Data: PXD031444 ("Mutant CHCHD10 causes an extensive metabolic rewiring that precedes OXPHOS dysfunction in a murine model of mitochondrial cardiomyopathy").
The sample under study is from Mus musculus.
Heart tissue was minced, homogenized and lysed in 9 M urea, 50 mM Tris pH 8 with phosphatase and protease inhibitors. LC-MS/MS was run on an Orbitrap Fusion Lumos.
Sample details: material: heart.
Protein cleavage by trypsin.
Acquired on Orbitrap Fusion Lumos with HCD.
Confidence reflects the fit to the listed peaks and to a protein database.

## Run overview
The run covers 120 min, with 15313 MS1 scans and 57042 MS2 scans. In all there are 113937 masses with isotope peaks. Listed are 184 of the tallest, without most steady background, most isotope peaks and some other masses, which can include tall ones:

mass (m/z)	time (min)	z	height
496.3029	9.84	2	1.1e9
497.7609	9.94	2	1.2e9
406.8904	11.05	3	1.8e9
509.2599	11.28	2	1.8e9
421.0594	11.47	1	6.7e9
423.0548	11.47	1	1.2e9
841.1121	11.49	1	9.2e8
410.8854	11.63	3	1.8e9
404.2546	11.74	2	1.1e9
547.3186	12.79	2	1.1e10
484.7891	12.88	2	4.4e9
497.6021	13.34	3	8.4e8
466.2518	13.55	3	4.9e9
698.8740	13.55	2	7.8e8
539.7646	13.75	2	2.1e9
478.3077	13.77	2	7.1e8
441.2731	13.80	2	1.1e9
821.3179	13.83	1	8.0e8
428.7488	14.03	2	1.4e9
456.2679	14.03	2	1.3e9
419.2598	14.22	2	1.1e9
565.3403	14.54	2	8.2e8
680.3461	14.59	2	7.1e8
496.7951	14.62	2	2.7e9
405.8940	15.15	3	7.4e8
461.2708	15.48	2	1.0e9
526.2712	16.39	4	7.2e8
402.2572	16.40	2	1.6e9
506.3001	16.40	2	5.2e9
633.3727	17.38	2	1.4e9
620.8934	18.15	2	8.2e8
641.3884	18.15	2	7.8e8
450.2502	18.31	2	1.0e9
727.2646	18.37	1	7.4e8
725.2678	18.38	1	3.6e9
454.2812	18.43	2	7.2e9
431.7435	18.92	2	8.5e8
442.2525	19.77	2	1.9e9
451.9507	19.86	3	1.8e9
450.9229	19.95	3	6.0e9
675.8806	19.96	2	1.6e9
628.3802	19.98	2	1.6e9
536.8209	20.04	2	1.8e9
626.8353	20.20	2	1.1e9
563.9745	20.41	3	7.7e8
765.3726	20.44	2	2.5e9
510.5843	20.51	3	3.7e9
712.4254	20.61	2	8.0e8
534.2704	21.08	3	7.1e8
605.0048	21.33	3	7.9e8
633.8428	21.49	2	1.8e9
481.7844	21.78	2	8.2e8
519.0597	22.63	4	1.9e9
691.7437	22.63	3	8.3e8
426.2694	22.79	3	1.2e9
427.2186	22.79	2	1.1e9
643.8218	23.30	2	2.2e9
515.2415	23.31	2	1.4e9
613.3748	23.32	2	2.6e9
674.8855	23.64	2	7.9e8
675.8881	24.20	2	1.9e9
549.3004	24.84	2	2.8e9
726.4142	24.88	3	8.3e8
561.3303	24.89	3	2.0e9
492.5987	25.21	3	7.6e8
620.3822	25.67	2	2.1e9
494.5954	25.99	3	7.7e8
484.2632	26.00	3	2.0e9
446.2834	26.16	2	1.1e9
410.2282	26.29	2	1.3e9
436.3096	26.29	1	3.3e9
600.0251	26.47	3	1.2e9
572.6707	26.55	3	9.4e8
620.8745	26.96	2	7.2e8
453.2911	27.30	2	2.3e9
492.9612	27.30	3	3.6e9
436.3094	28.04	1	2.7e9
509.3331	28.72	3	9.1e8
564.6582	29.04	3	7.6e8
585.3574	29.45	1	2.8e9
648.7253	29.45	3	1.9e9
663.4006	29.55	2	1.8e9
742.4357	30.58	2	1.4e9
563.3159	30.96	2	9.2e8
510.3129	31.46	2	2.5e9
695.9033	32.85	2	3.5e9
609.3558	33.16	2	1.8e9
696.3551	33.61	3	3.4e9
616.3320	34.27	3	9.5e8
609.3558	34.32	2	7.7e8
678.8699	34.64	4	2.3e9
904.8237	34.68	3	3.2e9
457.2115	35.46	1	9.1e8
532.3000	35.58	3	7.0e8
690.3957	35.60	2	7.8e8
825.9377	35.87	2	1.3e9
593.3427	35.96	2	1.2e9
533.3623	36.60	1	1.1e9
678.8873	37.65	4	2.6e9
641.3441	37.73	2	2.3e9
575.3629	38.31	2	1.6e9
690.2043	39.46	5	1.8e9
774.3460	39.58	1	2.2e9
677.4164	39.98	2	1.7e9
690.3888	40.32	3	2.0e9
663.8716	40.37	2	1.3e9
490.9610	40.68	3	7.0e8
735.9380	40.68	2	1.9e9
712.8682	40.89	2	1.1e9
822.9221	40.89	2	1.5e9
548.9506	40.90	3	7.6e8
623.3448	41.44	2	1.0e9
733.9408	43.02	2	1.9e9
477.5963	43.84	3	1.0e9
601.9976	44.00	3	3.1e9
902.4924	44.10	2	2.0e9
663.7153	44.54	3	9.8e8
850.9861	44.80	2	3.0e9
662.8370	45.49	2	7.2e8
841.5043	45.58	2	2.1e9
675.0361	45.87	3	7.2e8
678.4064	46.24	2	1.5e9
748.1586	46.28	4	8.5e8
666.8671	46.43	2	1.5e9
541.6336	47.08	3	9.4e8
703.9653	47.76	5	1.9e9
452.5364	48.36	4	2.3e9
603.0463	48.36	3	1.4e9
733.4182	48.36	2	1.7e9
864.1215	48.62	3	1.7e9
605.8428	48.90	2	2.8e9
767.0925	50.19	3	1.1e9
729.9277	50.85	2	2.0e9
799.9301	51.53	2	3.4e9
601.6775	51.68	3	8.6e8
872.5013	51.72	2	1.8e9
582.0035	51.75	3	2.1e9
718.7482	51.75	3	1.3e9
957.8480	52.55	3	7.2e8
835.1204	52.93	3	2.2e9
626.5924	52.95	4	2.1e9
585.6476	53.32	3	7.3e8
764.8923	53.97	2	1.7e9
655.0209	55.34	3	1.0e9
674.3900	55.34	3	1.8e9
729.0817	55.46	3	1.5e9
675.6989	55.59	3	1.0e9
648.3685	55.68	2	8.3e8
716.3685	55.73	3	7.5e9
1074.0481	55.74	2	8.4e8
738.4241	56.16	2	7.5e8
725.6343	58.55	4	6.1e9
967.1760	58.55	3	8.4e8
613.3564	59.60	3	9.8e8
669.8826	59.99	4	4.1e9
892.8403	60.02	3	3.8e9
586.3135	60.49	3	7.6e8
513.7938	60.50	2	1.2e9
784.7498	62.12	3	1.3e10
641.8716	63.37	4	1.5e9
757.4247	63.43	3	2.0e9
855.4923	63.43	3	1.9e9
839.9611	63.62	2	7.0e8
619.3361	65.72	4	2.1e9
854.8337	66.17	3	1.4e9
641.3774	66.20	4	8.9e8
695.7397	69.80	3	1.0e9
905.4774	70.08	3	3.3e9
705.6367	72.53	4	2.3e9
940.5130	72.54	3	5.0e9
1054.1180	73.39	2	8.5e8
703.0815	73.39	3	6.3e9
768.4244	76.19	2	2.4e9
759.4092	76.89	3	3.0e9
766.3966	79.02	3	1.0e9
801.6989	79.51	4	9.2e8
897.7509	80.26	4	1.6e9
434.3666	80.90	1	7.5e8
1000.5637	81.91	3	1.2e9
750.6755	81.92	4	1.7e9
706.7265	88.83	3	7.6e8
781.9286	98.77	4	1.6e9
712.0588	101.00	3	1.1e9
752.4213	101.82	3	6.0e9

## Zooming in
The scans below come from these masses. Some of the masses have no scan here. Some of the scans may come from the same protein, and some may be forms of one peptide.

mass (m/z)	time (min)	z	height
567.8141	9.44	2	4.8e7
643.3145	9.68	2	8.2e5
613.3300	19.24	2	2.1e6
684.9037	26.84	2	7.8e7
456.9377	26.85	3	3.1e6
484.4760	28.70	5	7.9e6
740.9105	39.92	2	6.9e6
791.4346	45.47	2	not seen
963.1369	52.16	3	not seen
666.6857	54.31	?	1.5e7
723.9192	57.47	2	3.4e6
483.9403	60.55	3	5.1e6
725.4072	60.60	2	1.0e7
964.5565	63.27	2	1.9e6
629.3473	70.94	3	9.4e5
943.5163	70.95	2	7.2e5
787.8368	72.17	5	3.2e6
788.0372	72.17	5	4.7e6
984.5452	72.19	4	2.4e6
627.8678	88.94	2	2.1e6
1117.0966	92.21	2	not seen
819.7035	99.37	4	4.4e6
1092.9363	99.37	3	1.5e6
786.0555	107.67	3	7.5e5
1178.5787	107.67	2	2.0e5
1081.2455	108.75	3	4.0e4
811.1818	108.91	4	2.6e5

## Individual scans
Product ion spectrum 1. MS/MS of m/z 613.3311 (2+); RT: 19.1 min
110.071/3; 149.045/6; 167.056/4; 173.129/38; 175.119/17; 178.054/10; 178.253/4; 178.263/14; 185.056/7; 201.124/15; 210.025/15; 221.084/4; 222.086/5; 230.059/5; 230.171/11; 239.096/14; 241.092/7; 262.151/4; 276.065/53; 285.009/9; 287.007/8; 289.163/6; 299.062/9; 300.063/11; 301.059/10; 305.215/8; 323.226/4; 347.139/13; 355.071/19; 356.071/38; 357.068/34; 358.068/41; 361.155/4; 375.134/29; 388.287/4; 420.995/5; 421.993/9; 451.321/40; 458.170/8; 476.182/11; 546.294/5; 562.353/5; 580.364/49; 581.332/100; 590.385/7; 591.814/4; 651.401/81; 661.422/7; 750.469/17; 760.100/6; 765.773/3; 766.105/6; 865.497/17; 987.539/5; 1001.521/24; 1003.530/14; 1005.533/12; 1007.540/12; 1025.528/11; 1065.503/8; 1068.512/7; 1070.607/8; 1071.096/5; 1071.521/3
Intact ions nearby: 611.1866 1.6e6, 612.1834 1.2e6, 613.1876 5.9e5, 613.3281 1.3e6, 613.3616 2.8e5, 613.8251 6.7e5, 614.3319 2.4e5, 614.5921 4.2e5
Labelled peaks:
- y1 +K(tmtpro), 451.321
- y2 +E, 580.364
- y3 +A, 651.401
- y4 +V, 750.469
- y5 +D, 865.497
- y6 +C(cam), 1025.528
- b2 +TV, 201.124
- b3 +C(cam), 361.155
- b4 +D, 476.182
- y2-H2O, 562.353
- b4-H2O, 458.170
- a2, 173.129
- int(VC(cam)D), 375.134
- whole tag, 305.215
Best hit: TVC(cam)DVAEK(tmtpro) - 0.90

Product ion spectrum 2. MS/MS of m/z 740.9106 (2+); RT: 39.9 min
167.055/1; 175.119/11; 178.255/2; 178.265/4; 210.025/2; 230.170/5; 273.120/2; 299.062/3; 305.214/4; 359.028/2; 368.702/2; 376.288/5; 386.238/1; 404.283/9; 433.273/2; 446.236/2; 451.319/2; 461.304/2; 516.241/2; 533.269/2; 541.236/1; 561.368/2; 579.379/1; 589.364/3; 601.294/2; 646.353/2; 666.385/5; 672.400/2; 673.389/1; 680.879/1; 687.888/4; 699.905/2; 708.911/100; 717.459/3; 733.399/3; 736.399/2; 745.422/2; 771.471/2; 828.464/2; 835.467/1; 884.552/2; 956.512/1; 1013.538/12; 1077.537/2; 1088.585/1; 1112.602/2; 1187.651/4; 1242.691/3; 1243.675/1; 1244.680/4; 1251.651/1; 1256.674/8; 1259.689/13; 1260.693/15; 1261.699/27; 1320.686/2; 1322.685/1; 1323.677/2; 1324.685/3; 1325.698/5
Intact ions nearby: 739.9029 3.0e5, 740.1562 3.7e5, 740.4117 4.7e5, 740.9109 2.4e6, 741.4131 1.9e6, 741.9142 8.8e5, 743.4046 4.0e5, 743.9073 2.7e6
Labelled peaks:
- y1 +R, 175.119
- y4 +GVD, 446.236
- y5 +S, 533.269
- y6 +I, 646.353
- y7 +V, 745.422
- y10 +GQM(ox), 1077.537
- b1 +(tmtpro)-V, 404.283
- b2 +G, 461.304
- b3 +Q, 589.364
- b4 +M(ox), 736.399
- b5 +V, 835.467
- y2-NH3, 273.120
- y5-NH3, 516.241
- y9-CH4SO, 956.512
- y10-CH4SO, 1013.538
- b4-CH4SO, 672.400
- b5-CH4SO, 771.471
- b6-CH4SO, 884.552
- a1, 376.288
- a3, 561.368
- precursor-CH4SO^2+, 708.911
- whole tag, 305.214
Best hit: (tmtpro)-VGQM(ox)VISGVDR - 0.99

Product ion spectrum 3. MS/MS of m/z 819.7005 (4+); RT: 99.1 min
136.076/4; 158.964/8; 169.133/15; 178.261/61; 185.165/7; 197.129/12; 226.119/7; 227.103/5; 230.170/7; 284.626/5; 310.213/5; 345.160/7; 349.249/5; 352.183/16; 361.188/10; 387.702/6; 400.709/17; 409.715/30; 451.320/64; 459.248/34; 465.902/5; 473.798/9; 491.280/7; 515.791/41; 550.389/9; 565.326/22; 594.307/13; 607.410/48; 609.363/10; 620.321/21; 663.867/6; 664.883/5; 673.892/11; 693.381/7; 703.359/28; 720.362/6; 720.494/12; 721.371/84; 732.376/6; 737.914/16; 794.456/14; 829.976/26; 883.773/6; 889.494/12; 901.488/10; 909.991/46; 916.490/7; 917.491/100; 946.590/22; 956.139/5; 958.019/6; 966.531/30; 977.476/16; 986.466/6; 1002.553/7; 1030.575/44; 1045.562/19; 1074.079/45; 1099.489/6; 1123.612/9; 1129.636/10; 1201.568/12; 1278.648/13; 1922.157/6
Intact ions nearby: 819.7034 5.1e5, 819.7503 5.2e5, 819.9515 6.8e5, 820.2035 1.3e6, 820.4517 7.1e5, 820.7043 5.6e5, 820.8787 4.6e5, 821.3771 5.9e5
Labelled peaks:
- y1 +K(tmtpro), 451.320
- y2 +V, 550.389
- y3 +G, 607.410
- y4 +L, 720.494
- y6 +PE, 946.590
- y6^2+, 473.798
- y8^2+ +RD, 609.363
- y10^2+ +EQ, 737.914
- y11^2+ +L, 794.456
- y12^2+ +A, 829.976
- y13^2+ +C(cam), 909.991
- y14^2+ +L, 966.531
- y16^2+ +SA, 1045.562
- y17^2+ +G, 1074.079
- y18^2+ +V, 1123.612
- b2 +(tmtpro)-GE, 491.280
- b3 +E, 620.321
- b4 +T, 721.371
- b6 +PV, 917.491
- b7 +I, 1030.575
- b8 +V, 1129.636
- b21^2+, 1278.648
- y9-NH3^2+, 664.883
- y14-NH3^2+, 958.019
- b4-H2O, 703.359
- a6, 889.494
- int(PV-CO), 169.133
- int(PV), 197.129
- int(PE), 227.103
- int(PVI), 310.213
- int(ALC(cam)), 345.160
Best hit: (tmtpro)-GEETPVIVGSALC(cam)ALEQRDPELGVK(tmtpro) - 0.99

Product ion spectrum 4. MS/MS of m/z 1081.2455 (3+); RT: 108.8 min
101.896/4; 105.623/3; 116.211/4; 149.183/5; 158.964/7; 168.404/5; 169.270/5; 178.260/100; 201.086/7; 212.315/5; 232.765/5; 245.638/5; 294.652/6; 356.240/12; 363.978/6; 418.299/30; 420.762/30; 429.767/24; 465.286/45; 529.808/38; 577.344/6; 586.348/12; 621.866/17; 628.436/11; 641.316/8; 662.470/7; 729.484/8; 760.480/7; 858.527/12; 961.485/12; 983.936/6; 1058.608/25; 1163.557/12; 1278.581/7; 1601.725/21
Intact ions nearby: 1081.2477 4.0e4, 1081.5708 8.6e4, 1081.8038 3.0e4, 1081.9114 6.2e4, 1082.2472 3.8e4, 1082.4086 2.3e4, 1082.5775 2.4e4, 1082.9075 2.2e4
Labelled peaks:
- y8, 961.485
- y10 +SD, 1163.557
- y11 +D, 1278.581
- y14 +PPE, 1601.725
- b1 +(tmtpro)-L, 418.299
- b3 +PL, 628.436
- b4 +T, 729.484
- b5 +E, 858.527
- b7 +AE, 1058.608
- int(PLTEAE), 641.316
Best hit: (tmtpro)-LPLTEAELALIATPPEDSDMASLQQQR - 0.90

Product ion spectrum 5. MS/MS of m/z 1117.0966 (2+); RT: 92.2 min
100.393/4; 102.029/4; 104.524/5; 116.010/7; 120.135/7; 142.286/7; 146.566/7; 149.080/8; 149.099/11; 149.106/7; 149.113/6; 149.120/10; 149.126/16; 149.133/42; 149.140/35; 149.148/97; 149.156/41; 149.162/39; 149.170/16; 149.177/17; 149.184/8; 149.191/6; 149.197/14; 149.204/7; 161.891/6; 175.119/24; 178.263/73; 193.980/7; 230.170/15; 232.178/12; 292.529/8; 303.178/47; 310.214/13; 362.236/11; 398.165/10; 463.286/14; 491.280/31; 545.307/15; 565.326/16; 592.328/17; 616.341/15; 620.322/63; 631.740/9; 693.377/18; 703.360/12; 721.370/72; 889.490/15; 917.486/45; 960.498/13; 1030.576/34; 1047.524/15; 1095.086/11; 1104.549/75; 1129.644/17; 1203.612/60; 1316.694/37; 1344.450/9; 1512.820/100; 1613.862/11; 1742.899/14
Relative to scan 3, this peptide measures about 1042.59 Da lighter. The peaks in common include that scan's b2, b3, b4, b6, b7 and b8.
Labelled peaks:
- y1 +R, 175.119
- y2 +Q, 303.178
- y4 +LE, 545.307
- y5 +A, 616.341
- y8 +ALC(cam), 960.498
- y9 +S, 1047.524
- y10 +G, 1104.549
- y11 +V, 1203.612
- y12 +I, 1316.694
- y14 +PV, 1512.820
- y15 +T, 1613.862
- y16 +E, 1742.899
- b1 +(tmtpro)-G, 362.236
- b2 +E, 491.280
- b3 +E, 620.322
- b4 +T, 721.370
- b6 +PV, 917.486
- b7 +I, 1030.576
- b8 +V, 1129.644
- b4-H2O, 703.360
- a2, 463.286
- a3, 592.328
- a4, 693.377
- a6, 889.490
- int(PVI), 310.214
Best hit: (tmtpro)-GEETPVIVGSALC(cam)ALEQR - 0.99

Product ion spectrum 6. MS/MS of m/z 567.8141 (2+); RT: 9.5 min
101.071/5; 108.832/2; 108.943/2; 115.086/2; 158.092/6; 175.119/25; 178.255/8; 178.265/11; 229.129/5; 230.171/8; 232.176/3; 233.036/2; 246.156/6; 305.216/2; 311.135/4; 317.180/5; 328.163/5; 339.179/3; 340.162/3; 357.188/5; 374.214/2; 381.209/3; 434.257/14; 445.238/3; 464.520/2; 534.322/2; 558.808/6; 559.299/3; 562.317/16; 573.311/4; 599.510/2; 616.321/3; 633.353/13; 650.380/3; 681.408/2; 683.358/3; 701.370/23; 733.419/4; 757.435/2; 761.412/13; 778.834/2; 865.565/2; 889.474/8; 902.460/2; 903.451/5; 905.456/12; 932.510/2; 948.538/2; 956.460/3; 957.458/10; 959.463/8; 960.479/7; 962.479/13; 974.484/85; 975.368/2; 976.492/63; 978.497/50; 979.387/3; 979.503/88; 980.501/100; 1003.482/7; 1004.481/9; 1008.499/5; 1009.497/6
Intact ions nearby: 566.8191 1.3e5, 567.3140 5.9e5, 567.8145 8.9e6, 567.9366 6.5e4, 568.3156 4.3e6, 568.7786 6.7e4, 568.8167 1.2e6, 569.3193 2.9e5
Labelled peaks:
- y1 +R, 175.119
- y2 +A, 246.156
- y3 +Q, 374.214
- y5 +AQ, 573.311
- y6 +Q, 701.370
- b1 +(tmtpro)-E, 434.257
- b2 +Q, 562.317
- b3 +A, 633.353
- b4 +Q, 761.412
- b5 +Q, 889.474
- y1-NH3, 158.092
- y2-NH3, 229.129
- y3-NH3, 357.188
- b3-NH3, 616.321
- a2, 534.322
- a4, 733.419
- precursor-H2O^2+, 558.808
- precursor-NH3^2+, 559.299
- int(QAQ), 328.163
- imm. Q, 101.071
- whole tag, 305.216
Best hit: (tmtpro)-EQAQQAR - 0.99

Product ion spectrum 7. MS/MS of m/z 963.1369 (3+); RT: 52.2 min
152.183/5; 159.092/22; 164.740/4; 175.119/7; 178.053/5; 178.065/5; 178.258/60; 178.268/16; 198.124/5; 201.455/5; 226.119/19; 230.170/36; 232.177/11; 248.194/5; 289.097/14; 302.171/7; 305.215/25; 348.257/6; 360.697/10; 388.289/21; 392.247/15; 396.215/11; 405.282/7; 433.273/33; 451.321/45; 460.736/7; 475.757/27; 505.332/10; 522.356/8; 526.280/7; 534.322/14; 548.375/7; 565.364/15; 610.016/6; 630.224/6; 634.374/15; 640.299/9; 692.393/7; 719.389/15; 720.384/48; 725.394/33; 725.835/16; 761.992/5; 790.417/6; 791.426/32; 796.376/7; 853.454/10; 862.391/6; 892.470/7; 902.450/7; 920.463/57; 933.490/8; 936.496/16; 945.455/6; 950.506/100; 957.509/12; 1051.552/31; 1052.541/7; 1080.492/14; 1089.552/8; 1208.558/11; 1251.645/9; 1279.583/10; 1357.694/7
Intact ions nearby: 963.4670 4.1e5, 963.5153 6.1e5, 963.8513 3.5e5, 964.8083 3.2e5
Labelled peaks:
- y1 +K(tmtpro), 451.321
- y2 +N, 565.364
- y3 +C(cam), 725.394
- y4 +Q, 853.454
- y5 +P, 950.506
- y5^2+, 475.757
- y6 +T, 1051.552
- y6^2+, 526.280
- b1 +(tmtpro)-Q, 433.273
- b2 +T, 534.322
- b4 +GE, 720.384
- b5 +A, 791.426
- b6 +E, 920.463
- b7 +C(cam), 1080.492
- b8 +Q, 1208.558
- b9 +A, 1279.583
- y5-NH3, 933.490
- b6-H2O, 902.450
- a1, 405.282
- a4, 692.393
- a6, 892.470
- int(PQ-CO), 198.124
- int(PQ), 226.119
- int(C(cam)Q), 289.097
- int(SLT), 302.171
- imm. W, 159.092
- whole tag, 305.215
Best hit: (tmtpro)-QTGEAEC(cam)QANGWSLTPQC(cam)NK(tmtpro) - 0.99

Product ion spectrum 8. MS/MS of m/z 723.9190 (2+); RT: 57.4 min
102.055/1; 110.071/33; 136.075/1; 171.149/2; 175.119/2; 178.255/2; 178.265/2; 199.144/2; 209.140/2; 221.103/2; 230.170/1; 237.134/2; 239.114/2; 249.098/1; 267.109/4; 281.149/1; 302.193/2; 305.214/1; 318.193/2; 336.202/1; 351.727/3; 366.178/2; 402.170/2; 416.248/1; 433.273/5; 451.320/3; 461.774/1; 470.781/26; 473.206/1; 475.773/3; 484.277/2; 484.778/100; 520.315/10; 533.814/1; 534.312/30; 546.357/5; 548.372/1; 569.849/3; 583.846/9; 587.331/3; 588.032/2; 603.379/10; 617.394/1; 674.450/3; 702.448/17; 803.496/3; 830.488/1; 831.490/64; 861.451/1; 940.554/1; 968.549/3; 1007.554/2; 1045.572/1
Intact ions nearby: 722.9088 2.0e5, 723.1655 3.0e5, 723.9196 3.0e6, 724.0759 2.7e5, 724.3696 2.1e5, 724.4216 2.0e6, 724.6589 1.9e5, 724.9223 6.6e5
Labelled peaks:
- y2 +VY, 281.149
- b1 +(tmtpro)-Q, 433.273
- b2 +I, 546.357
- b3 +G, 603.379
- b4 +V, 702.448
- b5 +E, 831.490
- b6 +H, 968.549
- b6^2+, 484.778
- b7^2+ +V, 534.312
- b8^2+ +V, 583.846
- b6-H2O^2+, 475.773
- a4, 674.450
- a5, 803.496
- a6, 940.554
- int(VV-CO), 171.149
- int(VV), 199.144
- int(HV-CO), 209.140
- int(HV), 237.134
- int(EH-CO), 239.114
- int(EH-H2O), 249.098
- int(EH), 267.109
- int(HVV), 336.202
- int(VEH), 366.178
- imm. E, 102.055
- imm. H, 110.071
- imm. Y, 136.075
- whole tag, 305.214
Best hit: (tmtpro)-QIGVEHVVVY - 0.99

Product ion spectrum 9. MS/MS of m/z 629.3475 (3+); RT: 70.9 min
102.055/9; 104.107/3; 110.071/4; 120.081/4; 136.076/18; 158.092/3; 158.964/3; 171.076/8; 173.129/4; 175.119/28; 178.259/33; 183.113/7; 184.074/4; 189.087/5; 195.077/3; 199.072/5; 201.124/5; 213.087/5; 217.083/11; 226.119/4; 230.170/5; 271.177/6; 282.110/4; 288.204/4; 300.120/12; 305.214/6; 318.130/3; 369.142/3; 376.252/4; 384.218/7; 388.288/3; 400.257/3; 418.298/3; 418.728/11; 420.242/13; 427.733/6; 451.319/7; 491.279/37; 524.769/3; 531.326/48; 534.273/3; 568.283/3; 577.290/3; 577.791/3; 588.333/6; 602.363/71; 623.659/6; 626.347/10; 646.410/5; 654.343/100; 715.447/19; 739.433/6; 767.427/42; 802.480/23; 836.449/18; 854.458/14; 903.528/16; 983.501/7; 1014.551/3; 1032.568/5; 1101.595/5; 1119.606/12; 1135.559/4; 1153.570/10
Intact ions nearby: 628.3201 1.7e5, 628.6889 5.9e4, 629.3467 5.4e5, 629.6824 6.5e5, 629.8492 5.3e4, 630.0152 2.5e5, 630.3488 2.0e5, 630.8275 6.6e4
Labelled peaks:
- y1 +R, 175.119
- y2 +L, 288.204
- y5 +GSV, 531.326
- y6 +A, 602.363
- y7 +I, 715.447
- y8 +S, 802.480
- y9 +T, 903.528
- y10 +E, 1032.568
- y11 +S, 1119.606
- b1 +(tmtpro)-D, 420.242
- b2 +A, 491.279
- b3 +Y, 654.343
- b4 +I, 767.427
- b5 +S, 854.458
- b6 +E, 983.501
- y1-NH3, 158.092
- y2-NH3, 271.177
- y10-H2O, 1014.551
- y11-H2O, 1101.595
- b5-H2O, 836.449
- b8-H2O, 1153.570
- a3, 626.347
- a4, 739.433
- int(TS-H2O), 171.076
- int(IS-CO), 173.129
- int(IS-H2O), 183.113
- int(TS), 189.087
- int(SE-H2O), 199.072
- int(IS), 201.124
- int(SE), 217.083
- int(SET-H2O), 300.120
- int(SET), 318.130
- imm. E, 102.055
- imm. Y, 136.076
- whole tag, 305.214
Best hit: (tmtpro)-DAYISETSIAGSVLR - 0.99

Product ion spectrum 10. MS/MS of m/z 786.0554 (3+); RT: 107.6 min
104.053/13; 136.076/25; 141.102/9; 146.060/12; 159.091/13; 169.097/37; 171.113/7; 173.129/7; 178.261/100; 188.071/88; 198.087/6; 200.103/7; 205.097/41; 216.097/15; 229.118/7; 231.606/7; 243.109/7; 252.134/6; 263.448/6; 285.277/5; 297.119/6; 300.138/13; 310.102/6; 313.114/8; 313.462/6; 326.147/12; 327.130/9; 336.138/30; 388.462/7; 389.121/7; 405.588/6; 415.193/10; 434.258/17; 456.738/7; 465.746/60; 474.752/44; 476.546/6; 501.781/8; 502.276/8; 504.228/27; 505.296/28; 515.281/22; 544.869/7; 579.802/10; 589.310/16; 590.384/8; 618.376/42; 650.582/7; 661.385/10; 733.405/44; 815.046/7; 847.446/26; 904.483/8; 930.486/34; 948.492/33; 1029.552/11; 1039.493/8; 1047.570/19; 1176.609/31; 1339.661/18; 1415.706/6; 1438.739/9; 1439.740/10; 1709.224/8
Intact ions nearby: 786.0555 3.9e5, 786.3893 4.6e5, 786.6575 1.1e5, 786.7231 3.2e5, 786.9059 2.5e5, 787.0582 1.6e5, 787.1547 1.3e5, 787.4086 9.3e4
Labelled peaks:
- y1 +W, 205.097
- y2 +M, 336.138
- y4 +PA, 504.228
- b1 +(tmtpro)-E, 434.258
- b2 +A, 505.296
- b3 +L, 618.376
- b4 +D, 733.405
- b5 +N, 847.446
- b6 +T, 948.492
- b7 +V, 1047.570
- b8 +E, 1176.609
- b9 +Y, 1339.661
- b10 +V, 1438.739
- b6-H2O, 930.486
- b7-H2O, 1029.552
- a3, 590.384
- int(PA-CO), 141.102
- int(PA), 169.097
- int(VA), 171.113
- int(NT-H2O), 198.087
- int(AQ), 200.103
- int(NT), 216.097
- int(LD), 229.118
- int(QN), 243.109
- int(PAM), 300.138
- int(AQNT), 415.193
- imm. M, 104.053
- imm. Y, 136.076
- imm. W, 159.091
- b10 iso1, 1439.740
Best hit: (tmtpro)-EALDNTVEYVAQNTPAMW - 0.99

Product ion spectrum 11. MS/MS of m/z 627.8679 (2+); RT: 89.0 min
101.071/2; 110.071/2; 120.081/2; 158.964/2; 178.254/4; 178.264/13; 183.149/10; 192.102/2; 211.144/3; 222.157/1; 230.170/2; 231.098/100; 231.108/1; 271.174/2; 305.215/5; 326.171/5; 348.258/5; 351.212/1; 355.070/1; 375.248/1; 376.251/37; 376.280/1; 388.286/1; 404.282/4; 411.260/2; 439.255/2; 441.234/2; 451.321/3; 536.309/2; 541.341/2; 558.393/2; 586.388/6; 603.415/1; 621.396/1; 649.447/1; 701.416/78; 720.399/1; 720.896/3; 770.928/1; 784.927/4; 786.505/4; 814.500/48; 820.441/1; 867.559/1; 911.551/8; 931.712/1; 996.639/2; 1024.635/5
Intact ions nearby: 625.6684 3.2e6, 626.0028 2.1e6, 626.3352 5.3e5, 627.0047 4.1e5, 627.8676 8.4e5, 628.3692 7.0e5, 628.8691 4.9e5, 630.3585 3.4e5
Labelled peaks:
- y2 +PD, 231.098
- y4 +PI, 441.234
- b1 +(tmtpro)-A, 376.251
- b3 +PL, 586.388
- b4 +D, 701.416
- b5 +I, 814.500
- b6 +P, 911.551
- b7 +I, 1024.635
- y3-H2O, 326.171
- y5-H2O, 536.309
- a1, 348.258
- a3, 558.393
- a5, 786.505
- a7, 996.639
- int(PL-CO), 183.149
- int(PL), 211.144
- int(PLDI), 439.255
- whole tag, 305.215
Best hit: (tmtpro)-APLDIPIPD - 0.99

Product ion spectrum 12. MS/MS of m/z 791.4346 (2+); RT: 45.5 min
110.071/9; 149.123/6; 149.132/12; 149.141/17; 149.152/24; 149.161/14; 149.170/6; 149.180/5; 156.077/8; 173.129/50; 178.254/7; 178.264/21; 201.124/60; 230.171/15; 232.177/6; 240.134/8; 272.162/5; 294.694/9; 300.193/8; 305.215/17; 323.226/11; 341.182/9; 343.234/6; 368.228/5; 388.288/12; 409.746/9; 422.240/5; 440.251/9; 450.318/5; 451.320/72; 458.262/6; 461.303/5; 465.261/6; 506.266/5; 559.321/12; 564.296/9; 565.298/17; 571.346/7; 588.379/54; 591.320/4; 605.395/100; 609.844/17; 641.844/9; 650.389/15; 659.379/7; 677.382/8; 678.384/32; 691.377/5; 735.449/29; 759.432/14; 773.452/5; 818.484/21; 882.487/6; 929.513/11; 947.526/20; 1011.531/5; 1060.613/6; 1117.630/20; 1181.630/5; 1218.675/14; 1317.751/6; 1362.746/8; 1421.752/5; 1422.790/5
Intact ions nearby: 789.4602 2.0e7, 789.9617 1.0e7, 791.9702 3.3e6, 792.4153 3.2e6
Labelled peaks:
- y1 +K(tmtpro), 451.320
- y2 +H, 588.379
- y3 +F, 735.449
- y4 +M(ox), 882.487
- y5 +E, 1011.531
- y5^2+, 506.266
- y7 +GI, 1181.630
- y7^2+, 591.320
- y8^2+ +T, 641.844
- y9^2+ +V, 691.377
- b2 +TV, 201.124
- b3 +V, 300.193
- b5 +TG, 458.262
- b6 +I, 571.346
- y4-CH4SO, 818.484
- y5-CH4SO, 947.526
- y6-CH4SO, 1060.613
- y7-CH4SO, 1117.630
- y7-CH4SO^2+, 559.321
- y8-CH4SO, 1218.675
- y8-CH4SO^2+, 609.844
- y9-CH4SO, 1317.751
- y9-CH4SO^2+, 659.379
- b5-H2O, 440.251
- a2, 173.129
- precursor-CH4SO^2+, 759.432
- int(TGI), 272.162
- imm. H, 110.071
- whole tag, 305.215
Best hit: TVVTGIEM(ox)FHK(tmtpro) - 0.99

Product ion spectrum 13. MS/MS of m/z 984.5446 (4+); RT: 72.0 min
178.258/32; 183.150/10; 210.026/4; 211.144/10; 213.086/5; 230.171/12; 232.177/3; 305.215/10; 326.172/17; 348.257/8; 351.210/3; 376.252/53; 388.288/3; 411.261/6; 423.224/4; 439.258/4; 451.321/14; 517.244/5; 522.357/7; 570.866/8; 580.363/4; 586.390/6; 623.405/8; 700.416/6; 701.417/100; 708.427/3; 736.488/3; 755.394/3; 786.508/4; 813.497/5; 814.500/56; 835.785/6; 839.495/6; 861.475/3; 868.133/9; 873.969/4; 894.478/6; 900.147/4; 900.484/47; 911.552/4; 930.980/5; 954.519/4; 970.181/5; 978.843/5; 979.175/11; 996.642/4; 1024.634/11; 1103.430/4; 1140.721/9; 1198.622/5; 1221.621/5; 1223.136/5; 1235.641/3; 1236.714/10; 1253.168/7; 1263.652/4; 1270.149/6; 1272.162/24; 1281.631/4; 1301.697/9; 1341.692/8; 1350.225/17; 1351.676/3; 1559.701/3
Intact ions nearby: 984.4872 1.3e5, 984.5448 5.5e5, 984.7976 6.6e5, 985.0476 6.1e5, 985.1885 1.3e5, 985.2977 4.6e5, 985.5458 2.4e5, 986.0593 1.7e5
Relative to scan 11, this peptide measures about 2680.43 Da heavier. The peaks in common include that scan's b1, b3, b4, b5, b6 and b7.
Labelled peaks:
- y1 +K(tmtpro), 451.321
- y2 +E, 580.363
- y3 +Q, 708.427
- y4 +K(tmtpro), 1140.721
- y4^2+, 570.866
- y10^2+, 930.980
- y13^2+ +PK(tmtpro)D, 1253.168
- y13^3+, 835.785
- y14^2+ +P, 1301.697
- y14^3+, 868.133
- y15^2+ +P, 1350.225
- y15^3+, 900.484
- b1 +(tmtpro)-A, 376.252
- b3 +PL, 586.390
- b4 +D, 701.417
- b5 +I, 814.500
- b6 +P, 911.552
- b7 +I, 1024.634
- b9 +PD, 1236.714
- a1, 348.257
- a5, 786.508
- a7, 996.642
- int(PL-CO), 183.150
- int(PL), 211.144
- int(PD), 213.086
- int(PLD), 326.172
- int(PIPD), 423.224
- int(PLDI), 439.258
- int(PPPK(tmtpro)D), 839.495
- int(PPPK(tmtpro)DD), 954.519
- whole tag, 305.215
Best hit: (tmtpro)-APLDIPIPDPPPK(tmtpro)DDEMETDK(tmtpro)QEK(tmtpro) - 0.99

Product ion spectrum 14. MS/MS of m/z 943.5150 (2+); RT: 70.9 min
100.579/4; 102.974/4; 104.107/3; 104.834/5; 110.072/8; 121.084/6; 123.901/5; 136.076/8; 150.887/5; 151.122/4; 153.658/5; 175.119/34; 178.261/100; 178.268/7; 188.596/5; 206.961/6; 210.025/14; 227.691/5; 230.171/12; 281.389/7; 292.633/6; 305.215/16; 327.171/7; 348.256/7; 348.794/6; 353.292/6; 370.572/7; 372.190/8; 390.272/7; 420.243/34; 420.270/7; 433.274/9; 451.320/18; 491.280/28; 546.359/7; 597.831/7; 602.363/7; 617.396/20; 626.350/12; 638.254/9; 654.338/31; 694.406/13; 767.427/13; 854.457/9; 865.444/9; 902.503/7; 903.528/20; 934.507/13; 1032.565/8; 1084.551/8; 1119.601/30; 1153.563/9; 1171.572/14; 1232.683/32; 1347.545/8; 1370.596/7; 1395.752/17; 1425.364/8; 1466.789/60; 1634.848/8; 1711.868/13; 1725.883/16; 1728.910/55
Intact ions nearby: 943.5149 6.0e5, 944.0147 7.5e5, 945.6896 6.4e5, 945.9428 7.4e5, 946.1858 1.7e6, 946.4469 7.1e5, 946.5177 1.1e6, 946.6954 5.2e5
The same neutral mass as scan 9, in a different charge state and at about the same time. Recurring here: that scan's b3, b4, b5, y1, y6, y9, y10 and y11.
Labelled peaks:
- y1 +R, 175.119
- y6, 602.363
- y9 +TSI, 903.528
- y10 +E, 1032.565
- y11 +S, 1119.601
- y12 +I, 1232.683
- y13 +Y, 1395.752
- y14 +A, 1466.789
- b1 +(tmtpro)-D, 420.243
- b2 +A, 491.280
- b3 +Y, 654.338
- b4 +I, 767.427
- b5 +S, 854.457
- b7 +ET, 1084.551
- b8 +S, 1171.572
- b8-H2O, 1153.563
- a3, 626.350
- precursor-H2O^2+, 934.507
- imm. Y, 136.076
- whole tag, 305.215
Best hit: (tmtpro)-DAYISETSIAGSVLR - 0.99

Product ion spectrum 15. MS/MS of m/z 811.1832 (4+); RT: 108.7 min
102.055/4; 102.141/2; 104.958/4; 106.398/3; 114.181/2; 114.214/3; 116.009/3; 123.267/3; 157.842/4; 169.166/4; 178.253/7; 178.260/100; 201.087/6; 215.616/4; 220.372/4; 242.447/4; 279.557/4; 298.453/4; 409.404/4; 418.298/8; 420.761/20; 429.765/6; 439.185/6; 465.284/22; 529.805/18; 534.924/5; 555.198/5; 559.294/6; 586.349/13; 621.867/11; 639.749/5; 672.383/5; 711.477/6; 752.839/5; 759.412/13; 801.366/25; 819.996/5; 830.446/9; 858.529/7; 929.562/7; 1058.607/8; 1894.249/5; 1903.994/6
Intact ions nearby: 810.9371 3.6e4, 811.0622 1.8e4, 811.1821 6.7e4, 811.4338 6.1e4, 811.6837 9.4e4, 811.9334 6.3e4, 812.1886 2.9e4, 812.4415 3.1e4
Same neutral mass as scan 4, at another charge and at about the same time. Recurring here: that scan's b1, b5 and b7.
Labelled peaks:
- y4, 559.294
- y5 +L, 672.383
- y6 +S, 759.412
- y7 +A, 830.446
- y13^2+, 752.839
- y14^2+ +P, 801.366
- b1 +(tmtpro)-L, 418.298
- b5, 858.529
- b6 +A, 929.562
- b7 +E, 1058.607
- b4-H2O, 711.477
- int(PPED), 439.185
- imm. E, 102.055
Best hit: (tmtpro)-LPLTEAELALIATPPEDSDMASLQQQR - 0.90

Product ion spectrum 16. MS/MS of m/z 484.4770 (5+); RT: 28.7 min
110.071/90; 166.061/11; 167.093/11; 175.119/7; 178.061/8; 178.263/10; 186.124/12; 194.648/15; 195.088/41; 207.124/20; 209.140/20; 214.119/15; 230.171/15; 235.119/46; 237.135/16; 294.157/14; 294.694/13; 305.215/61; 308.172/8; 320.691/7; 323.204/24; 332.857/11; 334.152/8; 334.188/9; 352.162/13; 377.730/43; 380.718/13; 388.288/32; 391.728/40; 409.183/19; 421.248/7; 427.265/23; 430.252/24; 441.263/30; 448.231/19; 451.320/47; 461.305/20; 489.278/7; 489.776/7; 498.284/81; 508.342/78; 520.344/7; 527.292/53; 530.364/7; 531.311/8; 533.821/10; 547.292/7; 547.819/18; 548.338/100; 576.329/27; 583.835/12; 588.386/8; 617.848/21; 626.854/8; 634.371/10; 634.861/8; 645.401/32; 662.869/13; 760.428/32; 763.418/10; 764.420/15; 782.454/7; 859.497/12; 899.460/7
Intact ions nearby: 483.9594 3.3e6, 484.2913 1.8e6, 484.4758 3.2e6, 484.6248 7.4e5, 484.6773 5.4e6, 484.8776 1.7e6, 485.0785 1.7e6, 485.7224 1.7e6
Labelled peaks:
- y1 +K(tmtpro), 451.320
- y2 +G, 508.342
- y4 +DH, 760.428
- y4^2+, 380.718
- y5 +V, 859.497
- y5^2+, 430.252
- y6^3+ +H, 332.857
- y7^2+ +G, 527.292
- y8^2+ +I, 583.835
- y10^2+ +GT, 662.869
- b2 +DK(tmtpro), 548.338
- b4 +PH, 782.454
- b4^2+, 391.728
- b5^2+ +V, 441.263
- b6^2+ +N, 498.284
- b7^2+ +V, 547.819
- b8^2+ +G, 576.329
- b9^2+ +T, 626.854
- y5-H2O^2+, 421.248
- b2-NH3, 531.311
- b6-H2O^2+, 489.278
- b6-NH3^2+, 489.776
- b9-H2O^2+, 617.848
- a2, 520.344
- int(GH-CO), 167.093
- int(VN-CO), 186.124
- int(GH), 195.088
- int(PH-CO), 207.124
- int(HV-CO), 209.140
- int(VN), 214.119
- int(PH), 235.119
- int(HV), 237.135
- int(GHV), 294.157
- int(IGH), 308.172
- int(PHV), 334.188
- int(HVD), 352.162
- int(GHVD), 409.183
- int(PHVN), 448.231
- int(K(tmtpro)P), 530.364
- imm. H, 110.071
- whole tag, 305.215
Best hit: DK(tmtpro)PHVNVGTIGHVDHGK(tmtpro) - 0.99

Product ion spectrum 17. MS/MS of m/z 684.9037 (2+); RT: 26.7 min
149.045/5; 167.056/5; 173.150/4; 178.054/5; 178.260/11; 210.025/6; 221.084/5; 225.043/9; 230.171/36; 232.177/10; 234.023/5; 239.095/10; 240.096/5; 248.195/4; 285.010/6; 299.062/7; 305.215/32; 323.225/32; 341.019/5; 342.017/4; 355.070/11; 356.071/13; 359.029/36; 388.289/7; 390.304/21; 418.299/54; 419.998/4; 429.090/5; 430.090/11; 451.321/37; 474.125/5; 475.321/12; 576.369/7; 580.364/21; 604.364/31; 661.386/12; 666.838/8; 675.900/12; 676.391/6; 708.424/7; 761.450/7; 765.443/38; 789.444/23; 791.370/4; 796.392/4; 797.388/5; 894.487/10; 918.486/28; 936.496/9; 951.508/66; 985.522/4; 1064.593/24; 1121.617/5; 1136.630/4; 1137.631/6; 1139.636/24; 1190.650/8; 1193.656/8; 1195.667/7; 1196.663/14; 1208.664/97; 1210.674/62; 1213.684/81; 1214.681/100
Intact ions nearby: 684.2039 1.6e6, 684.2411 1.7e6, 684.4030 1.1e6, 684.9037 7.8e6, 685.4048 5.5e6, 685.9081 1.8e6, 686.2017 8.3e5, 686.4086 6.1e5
Labelled peaks:
- y1 +K(tmtpro), 451.321
- y2 +E, 580.364
- y3 +Q, 708.424
- y4 +G, 765.443
- y5 +E, 894.487
- y6 +G, 951.508
- b1 +(tmtpro)-L, 418.299
- b2 +G, 475.321
- b3 +E, 604.364
- b4 +G, 661.386
- b5 +Q, 789.444
- b6 +E, 918.486
- a1, 390.304
- a3, 576.369
- a5, 761.450
- precursor-H2O^2+, 675.900
- precursor-NH3^2+, 676.391
- whole tag, 305.215
Best hit: (tmtpro)-LGEGQEK(tmtpro) - 0.99

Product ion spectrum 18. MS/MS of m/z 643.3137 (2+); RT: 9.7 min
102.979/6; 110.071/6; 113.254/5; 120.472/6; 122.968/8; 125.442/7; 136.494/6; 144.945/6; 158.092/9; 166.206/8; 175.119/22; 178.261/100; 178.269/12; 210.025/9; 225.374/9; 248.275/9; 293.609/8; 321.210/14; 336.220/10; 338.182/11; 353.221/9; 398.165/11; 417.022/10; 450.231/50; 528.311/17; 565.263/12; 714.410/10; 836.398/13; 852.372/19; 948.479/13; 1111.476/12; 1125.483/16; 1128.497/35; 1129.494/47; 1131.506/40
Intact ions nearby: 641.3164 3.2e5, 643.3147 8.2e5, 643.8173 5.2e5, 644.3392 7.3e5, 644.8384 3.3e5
Labelled peaks:
- y1 +R, 175.119
- y4 +TSS, 450.231
- y5 +D, 565.263
- y8 +ASE, 852.372
- b5, 836.398
- y1-NH3, 158.092
Best hit: (tmtpro)-EASEDTSSR - 0.80

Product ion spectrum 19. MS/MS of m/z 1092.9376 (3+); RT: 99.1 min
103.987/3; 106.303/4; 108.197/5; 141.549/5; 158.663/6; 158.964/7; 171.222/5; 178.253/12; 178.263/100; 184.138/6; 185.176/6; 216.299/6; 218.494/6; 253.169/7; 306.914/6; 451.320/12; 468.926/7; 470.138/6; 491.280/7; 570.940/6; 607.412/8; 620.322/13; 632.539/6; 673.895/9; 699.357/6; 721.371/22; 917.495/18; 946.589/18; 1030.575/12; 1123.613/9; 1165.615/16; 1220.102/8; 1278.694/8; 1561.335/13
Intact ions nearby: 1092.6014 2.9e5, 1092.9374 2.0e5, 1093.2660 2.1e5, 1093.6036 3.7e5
Labelled peaks:
- y1 +K(tmtpro), 451.320
- y3 +GV, 607.412
- y6 +PEL, 946.589
- y18^2+, 1123.613
- b2 +(tmtpro)-GE, 491.280
- b3 +E, 620.322
- b4 +T, 721.371
- b6 +PV, 917.495
- b7 +I, 1030.575
- b19^2+, 1165.615
Best hit: (tmtpro)-GEETPVIVGSALC(cam)ALEQRDPELGVK(tmtpro) as its M+1 isotope - 0.90

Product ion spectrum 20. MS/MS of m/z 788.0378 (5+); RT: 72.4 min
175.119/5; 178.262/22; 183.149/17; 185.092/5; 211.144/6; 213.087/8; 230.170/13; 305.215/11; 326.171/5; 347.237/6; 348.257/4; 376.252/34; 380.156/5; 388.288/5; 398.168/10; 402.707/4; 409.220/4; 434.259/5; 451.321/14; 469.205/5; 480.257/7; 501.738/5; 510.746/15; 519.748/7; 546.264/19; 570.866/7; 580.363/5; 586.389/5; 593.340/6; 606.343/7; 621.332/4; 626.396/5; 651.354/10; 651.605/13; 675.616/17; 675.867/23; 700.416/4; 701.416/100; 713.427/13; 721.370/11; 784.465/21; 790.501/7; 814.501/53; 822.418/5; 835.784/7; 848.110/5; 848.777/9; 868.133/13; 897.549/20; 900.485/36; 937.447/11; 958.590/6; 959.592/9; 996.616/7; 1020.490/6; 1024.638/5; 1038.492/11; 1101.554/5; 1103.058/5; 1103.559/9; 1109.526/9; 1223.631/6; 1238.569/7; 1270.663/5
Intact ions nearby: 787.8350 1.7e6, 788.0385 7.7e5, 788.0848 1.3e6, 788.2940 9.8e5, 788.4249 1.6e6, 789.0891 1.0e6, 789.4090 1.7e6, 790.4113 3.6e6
Labelled peaks:
- y1 +K(tmtpro), 451.321
- y2 +E, 580.363
- y4^2+ +K(tmtpro)Q, 570.866
- y13^3+, 835.784
- y14^3+ +P, 868.133
- y15^3+ +P, 900.485
- b1 +(tmtpro)-A, 376.252
- b3 +PL, 586.389
- b4 +D, 701.416
- b5 +I, 814.501
- b7 +PI, 1024.638
- a1, 348.257
- int(PLD), 326.171
- whole tag, 305.215
Best hit: (tmtpro)-APLDIPIPDPPPK(tmtpro)DDEMETDK(tmtpro)QEK(tmtpro) as its M+1 isotope - 0.90

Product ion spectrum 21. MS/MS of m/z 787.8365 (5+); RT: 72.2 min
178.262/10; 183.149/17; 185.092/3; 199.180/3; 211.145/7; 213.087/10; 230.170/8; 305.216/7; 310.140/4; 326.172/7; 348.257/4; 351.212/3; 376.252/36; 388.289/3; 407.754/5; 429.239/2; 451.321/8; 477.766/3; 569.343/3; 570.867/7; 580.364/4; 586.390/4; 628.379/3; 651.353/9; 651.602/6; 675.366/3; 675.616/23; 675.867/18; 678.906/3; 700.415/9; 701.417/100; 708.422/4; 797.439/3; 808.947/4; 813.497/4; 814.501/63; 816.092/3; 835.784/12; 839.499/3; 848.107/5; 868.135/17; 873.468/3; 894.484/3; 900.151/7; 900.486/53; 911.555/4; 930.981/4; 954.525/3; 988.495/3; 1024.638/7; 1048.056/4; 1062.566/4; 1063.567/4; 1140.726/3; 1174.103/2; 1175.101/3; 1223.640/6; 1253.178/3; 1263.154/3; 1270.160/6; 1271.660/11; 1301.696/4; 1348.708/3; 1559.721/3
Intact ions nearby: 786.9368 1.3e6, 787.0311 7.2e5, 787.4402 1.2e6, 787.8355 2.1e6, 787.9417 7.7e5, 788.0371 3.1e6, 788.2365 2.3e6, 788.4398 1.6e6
The same neutral mass as scan 13, at another charge and at about the same time. Recurring here: scan 13's y4, y4^2+, y10^2+, y13^2+, y13^3+, y14^2+, y14^3+ and y15^3+.
Labelled peaks:
- y1 +K(tmtpro), 451.321
- y2 +E, 580.364
- y3 +Q, 708.422
- y4 +K(tmtpro), 1140.726
- y4^2+, 570.867
- y5^2+ +D, 628.379
- y6^2+ +T, 678.906
- y8^2+ +ME, 808.947
- y9^2+ +E, 873.468
- y10^2+ +D, 930.981
- y11^2+ +D, 988.495
- y13^2+ +PK(tmtpro), 1253.178
- y13^3+, 835.784
- y14^2+ +P, 1301.696
- y14^3+, 868.135
- y15^3+ +P, 900.486
- b1 +(tmtpro)-A, 376.252
- b3 +PL, 586.390
- b4 +D, 701.417
- b5 +I, 814.501
- b6 +P, 911.555
- b7 +I, 1024.638
- a1, 348.257
- int(PL-CO), 183.149
- int(PD-CO), 185.092
- int(PL), 211.145
- int(PD), 213.087
- int(PDP), 310.140
- int(PLD), 326.172
- int(PPPK(tmtpro)D), 839.499
- int(PPPK(tmtpro)DD), 954.525
- whole tag, 305.216
Best hit: (tmtpro)-APLDIPIPDPPPK(tmtpro)DDEMETDK(tmtpro)QEK(tmtpro) - 0.99

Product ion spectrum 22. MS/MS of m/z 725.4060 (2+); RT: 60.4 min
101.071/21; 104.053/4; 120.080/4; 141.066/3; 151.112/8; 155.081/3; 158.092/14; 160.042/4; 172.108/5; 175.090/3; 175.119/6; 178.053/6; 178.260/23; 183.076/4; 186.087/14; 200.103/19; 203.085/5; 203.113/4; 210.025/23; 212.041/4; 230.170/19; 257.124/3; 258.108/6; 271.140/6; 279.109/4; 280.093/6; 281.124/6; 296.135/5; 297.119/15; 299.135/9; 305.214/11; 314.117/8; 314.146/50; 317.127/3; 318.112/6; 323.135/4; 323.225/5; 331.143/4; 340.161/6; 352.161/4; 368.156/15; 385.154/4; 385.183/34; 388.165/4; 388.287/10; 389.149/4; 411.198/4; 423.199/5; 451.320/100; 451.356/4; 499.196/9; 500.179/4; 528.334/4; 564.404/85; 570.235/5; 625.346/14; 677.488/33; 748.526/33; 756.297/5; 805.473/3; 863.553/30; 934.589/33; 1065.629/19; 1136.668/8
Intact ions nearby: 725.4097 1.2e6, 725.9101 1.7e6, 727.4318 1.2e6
Labelled peaks:
- y1 +K(tmtpro), 451.320
- y2 +L, 564.404
- y3 +L, 677.488
- y4 +A, 748.526
- y5 +D, 863.553
- y6 +A, 934.589
- y7 +M, 1065.629
- y8 +A, 1136.668
- b2 +NA, 186.087
- b3 +Q, 314.146
- b4 +A, 385.183
- b3-H2O, 296.135
- b3-NH3, 297.119
- b4-NH3, 368.156
- b5-NH3, 499.196
- b6-NH3, 570.235
- b8-NH3, 756.297
- a2, 158.092
- int(AQ-CO), 172.108
- int(AM-CO), 175.090
- int(AQ), 200.103
- int(AM), 203.085
- int(ADA), 258.108
- int(AQA), 271.140
- int(MAD), 318.112
- int(QAM), 331.143
- int(AMAD), 389.149
- imm. Q, 101.071
- imm. M, 104.053
- whole tag, 305.214
Best hit: NAQAMADALLK(tmtpro) - 0.99

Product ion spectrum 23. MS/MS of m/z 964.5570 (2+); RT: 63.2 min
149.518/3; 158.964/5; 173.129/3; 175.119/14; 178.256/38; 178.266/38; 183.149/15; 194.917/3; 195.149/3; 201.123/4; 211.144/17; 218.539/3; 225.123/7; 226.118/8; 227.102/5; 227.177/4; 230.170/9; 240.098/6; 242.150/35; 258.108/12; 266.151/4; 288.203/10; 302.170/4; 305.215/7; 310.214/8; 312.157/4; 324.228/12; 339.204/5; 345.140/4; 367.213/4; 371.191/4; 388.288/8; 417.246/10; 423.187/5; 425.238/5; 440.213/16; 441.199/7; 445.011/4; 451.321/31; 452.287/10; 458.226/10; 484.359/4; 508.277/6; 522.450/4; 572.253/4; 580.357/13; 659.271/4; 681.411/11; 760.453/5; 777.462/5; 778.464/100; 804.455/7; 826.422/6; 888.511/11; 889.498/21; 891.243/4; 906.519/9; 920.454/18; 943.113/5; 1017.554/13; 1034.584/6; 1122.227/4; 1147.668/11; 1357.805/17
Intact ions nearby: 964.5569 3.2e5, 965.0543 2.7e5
Labelled peaks:
- y1 +K(tmtpro), 451.321
- y2 +E, 580.357
- y3 +T, 681.411
- y4 +P, 778.464
- y5 +Q, 906.519
- y6 +Q, 1034.584
- y7 +L, 1147.668
- y9 +PI, 1357.805
- b2 +LQ, 242.150
- b3 +E, 371.191
- b4 +S, 458.226
- y4-H2O, 760.453
- y5-H2O, 888.511
- y5-NH3, 889.498
- y6-NH3, 1017.554
- b2-NH3, 225.123
- b4-H2O, 440.213
- b4-NH3, 441.199
- int(SL-CO), 173.129
- int(LP-CO), 183.149
- int(SL), 201.123
- int(LP), 211.144
- int(QP), 226.118
- int(IL), 227.177
- int(QE-H2O), 240.098
- int(QE), 258.108
- int(LPI), 324.228
- int(QES), 345.140
- int(PILQ), 452.287
- whole tag, 305.215
Best hit: LQESLPILQQPTEK(tmtpro) - 0.99

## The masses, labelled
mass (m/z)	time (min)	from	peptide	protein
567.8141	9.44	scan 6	(tmtpro)-EQAQQAR	Plin3 (or a close relative)
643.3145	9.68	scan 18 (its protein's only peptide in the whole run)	(tmtpro)-EASEDTSSR (uncertain)	Eif2d, if the peptide is right (rests on one peptide)
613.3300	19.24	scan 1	TVC(cam)DVAEK(tmtpro)	Plin3
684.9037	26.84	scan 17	(tmtpro)-LGEGQEK(tmtpro)	Plin3
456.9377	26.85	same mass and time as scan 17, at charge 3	(tmtpro)-LGEGQEK(tmtpro)	Plin3
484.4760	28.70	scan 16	DK(tmtpro)PHVNVGTIGHVDHGK(tmtpro)	Tufm
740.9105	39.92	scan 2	(tmtpro)-VGQM(ox)VISGVDR	Plin3
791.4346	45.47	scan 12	TVVTGIEM(ox)FHK(tmtpro)	Tufm
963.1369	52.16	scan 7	(tmtpro)-QTGEAEC(cam)QANGWSLTPQC(cam)NK(tmtpro)	F13b
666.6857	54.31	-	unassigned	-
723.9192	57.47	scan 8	(tmtpro)-QIGVEHVVVY	Tufm
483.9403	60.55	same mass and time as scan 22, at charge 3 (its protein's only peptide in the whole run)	NAQAMADALLK(tmtpro)	Shmt2 (rests on one peptide)
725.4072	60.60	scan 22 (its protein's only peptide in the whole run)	NAQAMADALLK(tmtpro)	Shmt2 (rests on one peptide)
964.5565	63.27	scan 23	LQESLPILQQPTEK(tmtpro)	Plin3
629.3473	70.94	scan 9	(tmtpro)-DAYISETSIAGSVLR	F13b
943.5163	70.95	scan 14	(tmtpro)-DAYISETSIAGSVLR	F13b
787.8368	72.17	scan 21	(tmtpro)-APLDIPIPDPPPK(tmtpro)DDEMETDK(tmtpro)QEK(tmtpro)	Psme2
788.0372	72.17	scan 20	(tmtpro)-APLDIPIPDPPPK(tmtpro)DDEMETDK(tmtpro)QEK(tmtpro) as its M+1 isotope	Psme2
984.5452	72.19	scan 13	(tmtpro)-APLDIPIPDPPPK(tmtpro)DDEMETDK(tmtpro)QEK(tmtpro)	Psme2
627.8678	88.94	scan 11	(tmtpro)-APLDIPIPD	Psme2
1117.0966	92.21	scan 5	(tmtpro)-GEETPVIVGSALC(cam)ALEQR	Tufm
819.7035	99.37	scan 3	(tmtpro)-GEETPVIVGSALC(cam)ALEQRDPELGVK(tmtpro)	Tufm
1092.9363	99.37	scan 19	(tmtpro)-GEETPVIVGSALC(cam)ALEQRDPELGVK(tmtpro) as its M+1 isotope	Tufm
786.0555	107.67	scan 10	(tmtpro)-EALDNTVEYVAQNTPAMW	Plin3
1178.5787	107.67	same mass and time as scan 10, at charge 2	(tmtpro)-EALDNTVEYVAQNTPAMW	Plin3
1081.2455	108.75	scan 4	(tmtpro)-LPLTEAELALIATPPEDSDMASLQQQR	Plin3
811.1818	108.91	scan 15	(tmtpro)-LPLTEAELALIATPPEDSDMASLQQQR	Plin3

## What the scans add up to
- Scans 1, 2, 4, 6, 10, 15, 17 and 23: 7 peptides of Perilipin-3 (Plin3, Q9DBG5). These scans cover residues 58-65, 103-116, 185-195, 208-234, 294-300, 361-367 and 403-420 of its 437 residues. 1 of the peptides could also come from a close relative.
- Scans 3, 5, 8, 12, 16 and 19: 5 peptides of Elongation factor Tu, mitochondrial (Tufm, Q8BFR5). These scans cover residues 54-70, 170-179, 210-234 and 301-311 of its 452 residues.
- Scans 7, 9 and 14: 2 peptides of Coagulation factor XIII B chain (F13b, Q07968). These scans cover residues 192-211 and 620-634 of its 669 residues.
- Scans 11, 13, 20 and 21: 2 peptides of Proteasome activator complex subunit 2 (Psme2, P97372). These scans cover residues 62-85 of its 239 residues.